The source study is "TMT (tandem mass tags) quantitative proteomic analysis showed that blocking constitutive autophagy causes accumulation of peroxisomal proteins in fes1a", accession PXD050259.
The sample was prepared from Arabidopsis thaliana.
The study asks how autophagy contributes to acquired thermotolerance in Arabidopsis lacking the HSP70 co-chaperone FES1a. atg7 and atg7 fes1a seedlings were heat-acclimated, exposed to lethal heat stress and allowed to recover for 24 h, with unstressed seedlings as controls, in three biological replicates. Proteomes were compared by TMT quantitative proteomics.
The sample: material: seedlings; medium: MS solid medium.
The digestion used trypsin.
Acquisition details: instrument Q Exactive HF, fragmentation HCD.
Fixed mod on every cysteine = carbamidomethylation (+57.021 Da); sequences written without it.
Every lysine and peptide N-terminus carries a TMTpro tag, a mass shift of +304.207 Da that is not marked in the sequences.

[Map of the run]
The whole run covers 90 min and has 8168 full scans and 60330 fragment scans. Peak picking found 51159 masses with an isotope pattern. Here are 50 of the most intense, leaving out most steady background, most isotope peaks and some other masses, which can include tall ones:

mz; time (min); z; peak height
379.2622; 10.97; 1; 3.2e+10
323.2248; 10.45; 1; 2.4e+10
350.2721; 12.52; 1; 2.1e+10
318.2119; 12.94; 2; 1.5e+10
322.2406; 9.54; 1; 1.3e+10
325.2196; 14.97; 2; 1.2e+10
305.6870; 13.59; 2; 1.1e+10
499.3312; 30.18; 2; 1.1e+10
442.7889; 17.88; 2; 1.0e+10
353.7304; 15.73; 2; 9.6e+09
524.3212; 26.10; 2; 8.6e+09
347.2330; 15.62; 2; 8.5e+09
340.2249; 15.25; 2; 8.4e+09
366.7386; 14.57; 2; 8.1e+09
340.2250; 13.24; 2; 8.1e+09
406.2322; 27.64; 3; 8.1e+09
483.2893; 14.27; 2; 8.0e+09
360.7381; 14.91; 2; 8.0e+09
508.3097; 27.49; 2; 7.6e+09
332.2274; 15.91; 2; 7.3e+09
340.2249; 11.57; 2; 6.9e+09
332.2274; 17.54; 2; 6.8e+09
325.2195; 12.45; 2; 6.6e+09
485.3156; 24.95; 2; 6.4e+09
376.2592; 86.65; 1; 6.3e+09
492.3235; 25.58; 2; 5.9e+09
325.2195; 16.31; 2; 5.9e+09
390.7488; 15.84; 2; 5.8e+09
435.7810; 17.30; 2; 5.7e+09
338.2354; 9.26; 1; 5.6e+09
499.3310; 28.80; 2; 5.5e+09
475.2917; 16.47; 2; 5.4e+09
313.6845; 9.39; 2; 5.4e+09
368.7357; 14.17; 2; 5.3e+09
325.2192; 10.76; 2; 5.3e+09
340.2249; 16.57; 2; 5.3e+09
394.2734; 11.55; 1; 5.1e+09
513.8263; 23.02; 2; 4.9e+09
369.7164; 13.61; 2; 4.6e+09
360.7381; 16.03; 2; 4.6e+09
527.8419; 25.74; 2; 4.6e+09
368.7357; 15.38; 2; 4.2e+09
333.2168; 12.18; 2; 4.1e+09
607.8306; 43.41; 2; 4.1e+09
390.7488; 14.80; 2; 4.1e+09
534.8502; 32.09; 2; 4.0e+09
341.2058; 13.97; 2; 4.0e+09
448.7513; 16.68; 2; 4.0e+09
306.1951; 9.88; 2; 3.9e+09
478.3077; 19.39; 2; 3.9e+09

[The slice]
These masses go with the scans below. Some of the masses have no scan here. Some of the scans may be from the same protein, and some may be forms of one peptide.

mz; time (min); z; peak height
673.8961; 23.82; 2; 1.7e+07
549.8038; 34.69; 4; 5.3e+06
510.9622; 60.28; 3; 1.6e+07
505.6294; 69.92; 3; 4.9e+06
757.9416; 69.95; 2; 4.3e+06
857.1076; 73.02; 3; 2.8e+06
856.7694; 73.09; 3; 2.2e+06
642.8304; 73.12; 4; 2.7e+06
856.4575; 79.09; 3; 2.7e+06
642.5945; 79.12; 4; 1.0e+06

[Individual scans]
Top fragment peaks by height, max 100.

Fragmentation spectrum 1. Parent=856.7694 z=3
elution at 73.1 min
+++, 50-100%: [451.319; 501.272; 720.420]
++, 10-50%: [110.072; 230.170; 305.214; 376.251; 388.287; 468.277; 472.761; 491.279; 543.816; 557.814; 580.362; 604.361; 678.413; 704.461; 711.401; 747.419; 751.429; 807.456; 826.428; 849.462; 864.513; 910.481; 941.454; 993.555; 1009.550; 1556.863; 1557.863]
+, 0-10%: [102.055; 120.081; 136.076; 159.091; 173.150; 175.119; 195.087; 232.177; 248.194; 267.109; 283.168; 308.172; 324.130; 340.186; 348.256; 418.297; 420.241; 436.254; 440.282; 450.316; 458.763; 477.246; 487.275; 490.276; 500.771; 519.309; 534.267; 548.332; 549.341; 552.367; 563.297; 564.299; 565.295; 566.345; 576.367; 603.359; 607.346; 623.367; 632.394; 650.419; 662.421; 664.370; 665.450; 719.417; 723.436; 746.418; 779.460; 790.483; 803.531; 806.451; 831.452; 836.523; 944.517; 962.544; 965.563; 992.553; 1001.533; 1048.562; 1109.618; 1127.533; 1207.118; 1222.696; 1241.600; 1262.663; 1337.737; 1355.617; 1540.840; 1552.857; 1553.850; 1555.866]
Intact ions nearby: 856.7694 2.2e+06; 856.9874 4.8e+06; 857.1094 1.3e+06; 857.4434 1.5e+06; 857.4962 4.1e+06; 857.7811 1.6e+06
Likeliest peptide: YPIEHGIVNNWDDMEK
Confidence in the match: 99%
Assignments: 102.055 -> E immonium, 110.072 -> H immonium, 136.076 -> Y immonium, 159.091 -> W immonium, 305.214 -> cleaved tag, 308.172 -> int. HGI, 324.130 -> int. EHG, 340.186 -> int. PIE, 440.282 -> a(1), 451.319 -> y(1), 468.277 -> b(1), 472.761 -> b(5)^2+, 477.246 -> int. PIEH, 501.272 -> b(6)^2+, 534.267 -> int. PIEHG, 557.814 -> b(7)^2+, 580.362 -> y(2), 607.346 -> b(8)^2+, 650.419 -> a(3), 664.370 -> b(9)^2+, 678.413 -> b(3), 711.401 -> y(3), 779.460 -> a(4), 807.456 -> b(4), 826.428 -> y(4), 941.454 -> y(5), 944.517 -> b(5), 1001.533 -> b(6), 1127.533 -> y(6), 1355.617 -> y(8)
Likely interfering peptide: ADLFLEPGDK (2+, m/z 856.99): 491.279 -> b(2), 566.345 -> y(2), 604.361 -> b(3), 623.367 -> y(3), 720.420 -> y(4), 751.429 -> b(4), 849.462 -> y(5), 864.513 -> b(5), 962.544 -> y(6), 993.555 -> b(6), 1109.618 -> y(7), 1222.696 -> y(8), 1262.663 -> b(9)

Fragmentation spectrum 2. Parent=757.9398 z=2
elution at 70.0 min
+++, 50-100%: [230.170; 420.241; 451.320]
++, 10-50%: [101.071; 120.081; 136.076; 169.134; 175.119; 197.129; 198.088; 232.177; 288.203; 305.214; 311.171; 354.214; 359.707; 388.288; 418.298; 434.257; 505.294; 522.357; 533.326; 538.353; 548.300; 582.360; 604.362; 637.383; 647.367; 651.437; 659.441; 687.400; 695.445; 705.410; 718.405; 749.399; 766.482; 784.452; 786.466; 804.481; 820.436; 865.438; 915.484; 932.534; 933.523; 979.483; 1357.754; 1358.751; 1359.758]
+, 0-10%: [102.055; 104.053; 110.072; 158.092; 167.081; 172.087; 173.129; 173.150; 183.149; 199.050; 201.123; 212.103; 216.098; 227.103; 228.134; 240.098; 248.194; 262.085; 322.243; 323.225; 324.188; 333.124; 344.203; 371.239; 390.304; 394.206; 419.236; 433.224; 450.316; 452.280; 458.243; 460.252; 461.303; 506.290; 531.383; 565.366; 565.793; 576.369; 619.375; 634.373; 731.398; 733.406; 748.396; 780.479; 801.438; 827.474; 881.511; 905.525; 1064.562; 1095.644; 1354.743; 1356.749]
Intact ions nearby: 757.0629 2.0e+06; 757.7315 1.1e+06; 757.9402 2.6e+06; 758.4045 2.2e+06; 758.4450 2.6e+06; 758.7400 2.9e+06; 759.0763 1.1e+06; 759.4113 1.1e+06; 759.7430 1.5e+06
Likeliest peptide: DLTDALMK
Confidence in the match: 99%
Assignments: 104.053 -> M immonium, 305.214 -> cleaved tag, 420.241 -> b(1), 451.320 -> y(1), 533.326 -> b(2), 582.360 -> y(2), 634.373 -> b(3), 695.445 -> y(3), 749.399 -> b(4), 766.482 -> y(4), 820.436 -> b(5), 881.511 -> y(5), 905.525 -> a(6), 933.523 -> b(6), 1064.562 -> b(7), 1095.644 -> y(7)

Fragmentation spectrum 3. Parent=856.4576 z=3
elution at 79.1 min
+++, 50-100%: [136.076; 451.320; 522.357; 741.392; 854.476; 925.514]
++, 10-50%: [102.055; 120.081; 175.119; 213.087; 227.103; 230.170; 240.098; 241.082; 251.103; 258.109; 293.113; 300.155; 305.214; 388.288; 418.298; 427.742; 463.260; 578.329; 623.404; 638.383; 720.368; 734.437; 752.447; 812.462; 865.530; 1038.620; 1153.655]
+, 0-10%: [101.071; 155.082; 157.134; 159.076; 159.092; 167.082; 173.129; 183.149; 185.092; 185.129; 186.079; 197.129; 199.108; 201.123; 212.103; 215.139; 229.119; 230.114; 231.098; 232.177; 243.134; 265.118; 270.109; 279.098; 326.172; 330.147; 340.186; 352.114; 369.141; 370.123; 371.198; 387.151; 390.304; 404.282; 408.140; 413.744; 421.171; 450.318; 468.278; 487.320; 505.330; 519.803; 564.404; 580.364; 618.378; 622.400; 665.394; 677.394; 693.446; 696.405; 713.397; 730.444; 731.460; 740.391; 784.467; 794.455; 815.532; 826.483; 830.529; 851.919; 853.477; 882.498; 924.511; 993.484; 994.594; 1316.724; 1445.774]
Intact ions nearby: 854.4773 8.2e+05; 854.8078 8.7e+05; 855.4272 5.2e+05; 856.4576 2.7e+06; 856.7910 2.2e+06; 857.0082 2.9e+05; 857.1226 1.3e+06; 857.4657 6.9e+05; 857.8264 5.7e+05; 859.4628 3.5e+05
Likeliest peptide: LCYIALDYEQELETAK
Confidence in the match: 99%
Assignments: 101.071 -> Q immonium, 102.055 -> E immonium, 136.076 -> Y immonium, 157.134 -> int. IA-CO, 185.129 -> int. IA, 201.123 -> int. LD-CO, 213.087 -> int. ET-H2O, 215.139 -> int. EL-CO, 229.119 -> int. LD, 230.114 -> int. EQ-CO, 231.098 -> int. ET, 240.098 -> int. EQ-H2O, 243.134 -> int. EL, 251.103 -> int. DY-CO, 258.109 -> int. EQ, 265.118 -> int. YE-CO, 279.098 -> int. DY, 293.113 -> int. YE, 300.155 -> int. ALD, 305.214 -> cleaved tag, 369.141 -> int. EQE-H2O, 387.151 -> int. EQE, 390.304 -> a(1), 408.140 -> int. DYE, 418.298 -> b(1), 421.171 -> int. YEQ, 451.320 -> y(1), 505.330 -> y(2)-NH3, 522.357 -> y(2), 578.329 -> b(2), 623.404 -> y(3), 713.397 -> a(3), 734.437 -> y(4)-H2O, 741.392 -> b(3), 752.447 -> y(4), 826.483 -> a(4), 854.476 -> b(4), 865.530 -> y(5), 925.514 -> b(5)

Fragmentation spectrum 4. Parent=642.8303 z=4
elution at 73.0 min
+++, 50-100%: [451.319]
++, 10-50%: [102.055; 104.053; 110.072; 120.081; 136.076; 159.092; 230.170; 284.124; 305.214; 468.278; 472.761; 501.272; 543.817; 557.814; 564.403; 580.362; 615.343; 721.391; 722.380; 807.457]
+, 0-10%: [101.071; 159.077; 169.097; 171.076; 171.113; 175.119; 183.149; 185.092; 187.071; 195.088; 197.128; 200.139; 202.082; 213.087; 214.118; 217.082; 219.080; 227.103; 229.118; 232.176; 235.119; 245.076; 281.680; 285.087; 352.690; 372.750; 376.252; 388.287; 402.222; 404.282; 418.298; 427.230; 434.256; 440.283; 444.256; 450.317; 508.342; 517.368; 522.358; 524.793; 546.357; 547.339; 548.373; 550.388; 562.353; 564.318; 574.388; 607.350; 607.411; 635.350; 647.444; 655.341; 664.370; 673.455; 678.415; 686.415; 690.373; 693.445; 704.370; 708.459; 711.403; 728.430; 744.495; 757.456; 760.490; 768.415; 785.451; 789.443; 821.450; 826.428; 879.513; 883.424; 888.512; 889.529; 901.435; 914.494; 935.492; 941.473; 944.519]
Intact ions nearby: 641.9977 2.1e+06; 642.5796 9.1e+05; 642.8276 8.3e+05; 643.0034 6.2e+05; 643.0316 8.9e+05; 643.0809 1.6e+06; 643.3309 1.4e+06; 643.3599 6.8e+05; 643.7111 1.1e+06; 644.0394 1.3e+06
Same neutral mass as scan 1, at another charge and at about the same time. The peaks in common include that scan's b(6)^2+, b(7)^2+, b(8)^2+, b(9)^2+, y(1), y(2), y(3) and y(4).
Likeliest peptide: YPIEHGIVNNWDDMEK
Confidence in the match: 99%
Assignments: 102.055 -> E immonium, 104.053 -> M immonium, 110.072 -> H immonium, 136.076 -> Y immonium, 159.092 -> W immonium, 171.113 -> int. GI, 195.088 -> int. HG, 214.118 -> int. VN, 281.680 -> y(2)-H2O^2+, 305.214 -> cleaved tag, 440.283 -> a(1), 451.319 -> y(1), 468.278 -> b(1), 472.761 -> b(5)^2+, 501.272 -> b(6)^2+, 557.814 -> b(7)^2+, 562.353 -> y(2)-H2O, 580.362 -> y(2), 607.350 -> b(8)^2+, 664.370 -> b(9)^2+, 678.415 -> b(3), 711.403 -> y(3), 721.391 -> b(10)^2+, 789.443 -> b(4)-H2O, 807.457 -> b(4), 826.428 -> y(4), 944.519 -> b(5)
Likely interfering peptide: VCASVNLADELK (3+, m/z 643.03): 564.403 -> y(2), 635.350 -> b(3), 693.445 -> y(3), 722.380 -> b(4), 821.450 -> b(5), 879.513 -> y(5), 935.492 -> b(6)

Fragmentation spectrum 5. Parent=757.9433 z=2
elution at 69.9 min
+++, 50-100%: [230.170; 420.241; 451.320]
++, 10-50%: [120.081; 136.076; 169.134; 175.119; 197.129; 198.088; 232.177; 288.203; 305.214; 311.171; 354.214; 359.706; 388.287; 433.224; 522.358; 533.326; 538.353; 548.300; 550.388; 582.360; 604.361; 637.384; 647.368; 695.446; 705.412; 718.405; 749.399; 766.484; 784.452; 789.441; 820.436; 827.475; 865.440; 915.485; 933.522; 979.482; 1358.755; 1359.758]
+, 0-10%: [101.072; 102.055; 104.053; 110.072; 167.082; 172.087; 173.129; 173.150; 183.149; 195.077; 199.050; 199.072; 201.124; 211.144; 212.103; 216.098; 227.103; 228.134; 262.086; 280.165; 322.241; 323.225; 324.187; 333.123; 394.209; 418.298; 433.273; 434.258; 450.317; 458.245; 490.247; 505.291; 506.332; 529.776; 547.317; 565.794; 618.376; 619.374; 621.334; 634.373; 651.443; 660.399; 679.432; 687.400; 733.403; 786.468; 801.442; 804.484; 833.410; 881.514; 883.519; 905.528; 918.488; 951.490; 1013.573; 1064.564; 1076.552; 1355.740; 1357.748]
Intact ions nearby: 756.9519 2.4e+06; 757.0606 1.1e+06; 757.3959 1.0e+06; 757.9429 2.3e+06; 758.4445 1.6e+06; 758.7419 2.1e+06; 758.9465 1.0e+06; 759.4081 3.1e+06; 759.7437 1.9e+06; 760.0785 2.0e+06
The same precursor as scan 2 and at about the same time. Shared peaks include scan 2's b(5), b(6), b(7), y(1), y(2), y(3), y(4) and y(5).
Likeliest peptide: DLTDALMK
Confidence in the match: 99%
Assignments: 104.053 -> M immonium, 305.214 -> cleaved tag, 420.241 -> b(1), 451.320 -> y(1), 533.326 -> b(2), 582.360 -> y(2), 634.373 -> b(3), 695.446 -> y(3), 749.399 -> b(4), 766.484 -> y(4), 820.436 -> b(5), 881.514 -> y(5), 905.528 -> a(6), 933.522 -> b(6), 1064.564 -> b(7)

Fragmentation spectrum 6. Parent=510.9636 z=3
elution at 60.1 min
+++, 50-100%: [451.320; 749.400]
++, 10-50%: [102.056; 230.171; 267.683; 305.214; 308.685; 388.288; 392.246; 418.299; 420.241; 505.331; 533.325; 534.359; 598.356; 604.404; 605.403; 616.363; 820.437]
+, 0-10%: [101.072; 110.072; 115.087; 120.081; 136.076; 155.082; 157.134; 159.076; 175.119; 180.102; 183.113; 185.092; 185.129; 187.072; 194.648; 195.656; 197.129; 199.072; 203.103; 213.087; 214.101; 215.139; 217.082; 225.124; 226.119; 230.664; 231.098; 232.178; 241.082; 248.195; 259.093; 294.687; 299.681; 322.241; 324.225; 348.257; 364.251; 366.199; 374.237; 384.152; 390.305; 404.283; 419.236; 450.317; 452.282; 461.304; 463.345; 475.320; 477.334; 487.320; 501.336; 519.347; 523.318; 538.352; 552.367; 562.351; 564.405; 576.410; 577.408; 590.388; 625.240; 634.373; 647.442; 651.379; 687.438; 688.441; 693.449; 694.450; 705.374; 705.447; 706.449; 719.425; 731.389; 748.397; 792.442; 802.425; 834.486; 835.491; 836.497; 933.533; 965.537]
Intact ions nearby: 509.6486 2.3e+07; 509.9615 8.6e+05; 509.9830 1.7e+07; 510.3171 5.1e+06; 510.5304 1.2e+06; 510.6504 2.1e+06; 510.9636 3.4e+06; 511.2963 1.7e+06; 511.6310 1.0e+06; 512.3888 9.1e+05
Compared with scan 5, this peptide measures about 16.00 Da heavier. The peaks in common include that scan's b(1), b(2), b(3), b(4), b(5) and y(1). Shifted by that mass: that scan's y(2) to 598.356.
Likeliest peptide: DLTDALM(ox)K
Confidence in the match: 99%
Assignments: 157.134 -> int. AL-CO, 159.076 -> int. DA-CO, 185.129 -> int. AL, 187.072 -> int. DA, 197.129 -> int. LT-H2O, 199.072 -> int. TD-H2O, 215.139 -> int. LT, 217.082 -> int. TD, 267.683 -> y(2)-CH4SO^2+, 299.681 -> y(2)^2+, 305.214 -> cleaved tag, 392.246 -> a(1), 420.241 -> b(1), 451.320 -> y(1), 505.331 -> a(2), 533.325 -> b(2), 534.359 -> y(2)-CH4SO, 598.356 -> y(2), 616.363 -> b(3)-H2O, 634.373 -> b(3), 647.442 -> y(3)-CH4SO, 731.389 -> b(4)-H2O, 749.400 -> b(4), 792.442 -> a(5), 802.425 -> b(5)-H2O, 820.437 -> b(5)

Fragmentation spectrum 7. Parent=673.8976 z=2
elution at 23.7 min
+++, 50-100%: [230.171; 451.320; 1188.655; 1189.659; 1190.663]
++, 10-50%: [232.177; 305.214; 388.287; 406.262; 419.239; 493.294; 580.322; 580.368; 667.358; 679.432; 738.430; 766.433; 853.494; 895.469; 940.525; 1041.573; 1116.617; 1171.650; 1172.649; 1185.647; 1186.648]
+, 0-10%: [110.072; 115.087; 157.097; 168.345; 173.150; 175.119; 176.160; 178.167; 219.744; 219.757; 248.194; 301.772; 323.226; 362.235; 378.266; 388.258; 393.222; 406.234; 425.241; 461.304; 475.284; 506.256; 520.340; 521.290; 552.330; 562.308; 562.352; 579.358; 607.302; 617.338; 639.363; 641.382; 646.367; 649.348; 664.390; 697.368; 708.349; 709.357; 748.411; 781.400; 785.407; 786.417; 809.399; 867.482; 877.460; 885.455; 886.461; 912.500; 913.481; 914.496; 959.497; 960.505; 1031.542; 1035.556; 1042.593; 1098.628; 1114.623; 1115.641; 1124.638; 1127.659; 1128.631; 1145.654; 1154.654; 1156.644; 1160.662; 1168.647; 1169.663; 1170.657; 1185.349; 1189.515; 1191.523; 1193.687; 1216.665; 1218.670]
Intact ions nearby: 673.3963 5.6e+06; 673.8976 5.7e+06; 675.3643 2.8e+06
Likeliest peptide: TSSSVEK picked at isotope +1
Confidence in the match: 99%
Assignments: 305.214 -> cleaved tag, 378.266 -> a(1), 406.262 -> b(1), 451.320 -> y(1), 475.284 -> b(2)-H2O, 493.294 -> b(2), 552.330 -> a(3), 562.352 -> y(2)-H2O, 580.322 -> b(3), 580.368 -> y(2), 639.363 -> a(4), 649.348 -> b(4)-H2O, 664.390 -> prec-H2O^2+, 667.358 -> b(4), 679.432 -> y(3), 738.430 -> a(5), 748.411 -> b(5)-H2O, 766.433 -> b(5), 853.494 -> y(5), 877.460 -> b(6)-H2O, 895.469 -> b(6), 940.525 -> y(6)

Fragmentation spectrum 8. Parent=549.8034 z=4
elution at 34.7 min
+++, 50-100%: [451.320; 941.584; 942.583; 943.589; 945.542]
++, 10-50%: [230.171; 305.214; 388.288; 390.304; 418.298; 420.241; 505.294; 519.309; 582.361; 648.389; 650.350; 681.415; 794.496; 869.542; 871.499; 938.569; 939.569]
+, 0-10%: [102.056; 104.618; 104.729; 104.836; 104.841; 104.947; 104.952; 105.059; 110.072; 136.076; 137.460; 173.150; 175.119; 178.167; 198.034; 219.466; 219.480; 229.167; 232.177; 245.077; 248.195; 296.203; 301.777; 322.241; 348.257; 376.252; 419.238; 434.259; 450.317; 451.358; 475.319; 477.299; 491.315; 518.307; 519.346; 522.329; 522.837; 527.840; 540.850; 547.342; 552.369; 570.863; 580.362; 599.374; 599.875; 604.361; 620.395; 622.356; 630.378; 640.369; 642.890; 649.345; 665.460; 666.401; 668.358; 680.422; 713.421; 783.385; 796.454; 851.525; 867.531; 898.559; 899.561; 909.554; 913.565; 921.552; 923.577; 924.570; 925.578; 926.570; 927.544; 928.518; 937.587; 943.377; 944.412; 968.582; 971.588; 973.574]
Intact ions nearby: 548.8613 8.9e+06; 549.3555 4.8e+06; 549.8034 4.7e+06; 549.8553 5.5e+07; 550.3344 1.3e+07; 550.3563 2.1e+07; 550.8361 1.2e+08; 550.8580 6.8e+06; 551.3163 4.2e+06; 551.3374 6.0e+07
Likeliest peptide: AEYDESGPSIVHRK
Confidence in the match: 90%
Assignments: 102.056 -> E immonium, 110.072 -> H immonium, 136.076 -> Y immonium, 305.214 -> cleaved tag, 348.257 -> a(1), 376.252 -> b(1), 451.320 -> y(1), 477.299 -> a(2), 505.294 -> b(2), 570.863 -> y(7)^2+, 599.374 -> y(8)^2+, 599.875 -> y(8)^2+ iso1, 640.369 -> a(3), 642.890 -> y(9)^2+, 650.350 -> b(3)-H2O, 668.358 -> b(3), 783.385 -> b(4)

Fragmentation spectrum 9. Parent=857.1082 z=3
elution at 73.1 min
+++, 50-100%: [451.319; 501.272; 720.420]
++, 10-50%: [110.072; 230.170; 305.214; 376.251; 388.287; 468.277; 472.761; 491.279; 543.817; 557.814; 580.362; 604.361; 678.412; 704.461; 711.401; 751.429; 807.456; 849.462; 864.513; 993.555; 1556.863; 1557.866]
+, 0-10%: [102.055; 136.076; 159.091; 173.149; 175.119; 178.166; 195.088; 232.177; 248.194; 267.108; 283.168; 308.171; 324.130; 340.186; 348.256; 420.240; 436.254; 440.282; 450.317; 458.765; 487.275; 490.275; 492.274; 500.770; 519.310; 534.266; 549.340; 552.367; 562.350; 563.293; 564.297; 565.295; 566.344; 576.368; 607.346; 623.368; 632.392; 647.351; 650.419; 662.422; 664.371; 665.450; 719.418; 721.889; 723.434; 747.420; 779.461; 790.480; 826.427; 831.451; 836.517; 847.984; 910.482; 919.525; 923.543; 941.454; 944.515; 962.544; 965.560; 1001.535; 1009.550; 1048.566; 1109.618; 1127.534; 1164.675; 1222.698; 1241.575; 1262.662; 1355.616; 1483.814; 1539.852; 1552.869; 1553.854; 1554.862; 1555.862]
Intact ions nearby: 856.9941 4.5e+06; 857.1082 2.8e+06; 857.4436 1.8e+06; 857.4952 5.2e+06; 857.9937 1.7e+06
Likeliest peptide: YPIEHGIVNNWDDMEK picked at isotope +1
Confidence in the match: 99%
Assignments: 102.055 -> E immonium, 110.072 -> H immonium, 136.076 -> Y immonium, 159.091 -> W immonium, 305.214 -> cleaved tag, 308.171 -> int. HGI, 324.130 -> int. EHG, 340.186 -> int. PIE, 440.282 -> a(1), 451.319 -> y(1), 468.277 -> b(1), 472.761 -> b(5)^2+, 501.272 -> b(6)^2+, 534.266 -> int. PIEHG, 557.814 -> b(7)^2+, 562.350 -> y(2)-H2O, 580.362 -> y(2), 607.346 -> b(8)^2+, 647.351 -> int. PIEHGI, 650.419 -> a(3), 664.371 -> b(9)^2+, 678.412 -> b(3), 711.401 -> y(3), 779.461 -> a(4), 807.456 -> b(4), 826.427 -> y(4), 941.454 -> y(5), 944.515 -> b(5), 1001.535 -> b(6), 1127.534 -> y(6), 1241.575 -> y(7), 1355.616 -> y(8)

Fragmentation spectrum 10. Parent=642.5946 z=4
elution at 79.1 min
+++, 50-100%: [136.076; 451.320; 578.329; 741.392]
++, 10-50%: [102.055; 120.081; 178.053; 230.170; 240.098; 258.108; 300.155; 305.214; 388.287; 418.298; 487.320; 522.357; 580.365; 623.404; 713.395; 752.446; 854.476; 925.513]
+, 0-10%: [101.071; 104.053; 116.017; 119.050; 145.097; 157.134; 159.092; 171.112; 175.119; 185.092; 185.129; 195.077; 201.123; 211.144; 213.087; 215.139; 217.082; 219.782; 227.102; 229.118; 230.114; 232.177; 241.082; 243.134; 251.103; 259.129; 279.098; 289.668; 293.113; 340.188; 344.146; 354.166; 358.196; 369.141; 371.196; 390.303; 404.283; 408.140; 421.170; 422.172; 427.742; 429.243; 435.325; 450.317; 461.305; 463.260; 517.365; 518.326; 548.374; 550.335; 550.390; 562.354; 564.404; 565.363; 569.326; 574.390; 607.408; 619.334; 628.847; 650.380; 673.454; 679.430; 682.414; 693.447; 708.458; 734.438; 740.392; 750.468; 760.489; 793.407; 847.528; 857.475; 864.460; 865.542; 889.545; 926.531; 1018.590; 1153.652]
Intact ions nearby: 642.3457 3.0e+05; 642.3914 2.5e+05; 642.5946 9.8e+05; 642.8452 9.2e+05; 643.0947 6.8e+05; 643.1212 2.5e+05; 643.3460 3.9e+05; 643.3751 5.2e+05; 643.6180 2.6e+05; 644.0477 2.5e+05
The same neutral mass as scan 3, in a different charge state and at about the same time. The peaks in common include scan 3's b(2), b(3), b(4), b(5), y(1), y(2), y(3) and y(4).
Likeliest peptide: LCYIALDYEQELETAK
Confidence in the match: 99%
Assignments: 101.071 -> Q immonium, 102.055 -> E immonium, 136.076 -> Y immonium, 157.134 -> int. IA-CO, 185.129 -> int. IA, 201.123 -> int. LD-CO, 215.139 -> int. EL-CO, 229.118 -> int. LD, 230.114 -> int. EQ-CO, 240.098 -> int. EQ-H2O, 243.134 -> int. EL, 251.103 -> int. DY-CO, 258.108 -> int. EQ, 279.098 -> int. DY, 293.113 -> int. YE, 300.155 -> int. ALD, 305.214 -> cleaved tag, 390.303 -> a(1), 408.140 -> int. DYE, 418.298 -> b(1), 421.170 -> int. YEQ, 451.320 -> y(1), 522.357 -> y(2), 550.335 -> a(2), 578.329 -> b(2), 623.404 -> y(3), 713.395 -> a(3), 734.438 -> y(4)-H2O, 741.392 -> b(3), 752.446 -> y(4), 847.528 -> y(5)-H2O, 854.476 -> b(4), 925.513 -> b(5)

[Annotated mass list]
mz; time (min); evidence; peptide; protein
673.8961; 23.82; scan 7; TSSSVEK picked at isotope +1; ACT1 (or a close relative)
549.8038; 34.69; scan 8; AEYDESGPSIVHRK; ACT1 (or a close relative)
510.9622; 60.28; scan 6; DLTDALM(ox)K; ACT1
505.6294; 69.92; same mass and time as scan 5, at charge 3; DLTDALMK; ACT1
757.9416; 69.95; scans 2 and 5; DLTDALMK; ACT1
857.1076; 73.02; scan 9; YPIEHGIVNNWDDMEK picked at isotope +1; ACT1 (or a close relative)
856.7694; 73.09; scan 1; YPIEHGIVNNWDDMEK; ACT1 (or a close relative)
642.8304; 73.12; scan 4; YPIEHGIVNNWDDMEK; ACT1 (or a close relative)
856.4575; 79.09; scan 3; LCYIALDYEQELETAK; ACT1
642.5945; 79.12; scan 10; LCYIALDYEQELETAK; ACT1

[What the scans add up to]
- Scans 1, 2, 3, 4, 5, 6, 7, 8, 9 and 10: 5 peptides of Actin-1 (ACT1, P0CJ46). These scans cover residues 71-86, 186-193, 218-240 and 362-375 of its 377 residues. 3 of the peptides could also come from a close relative.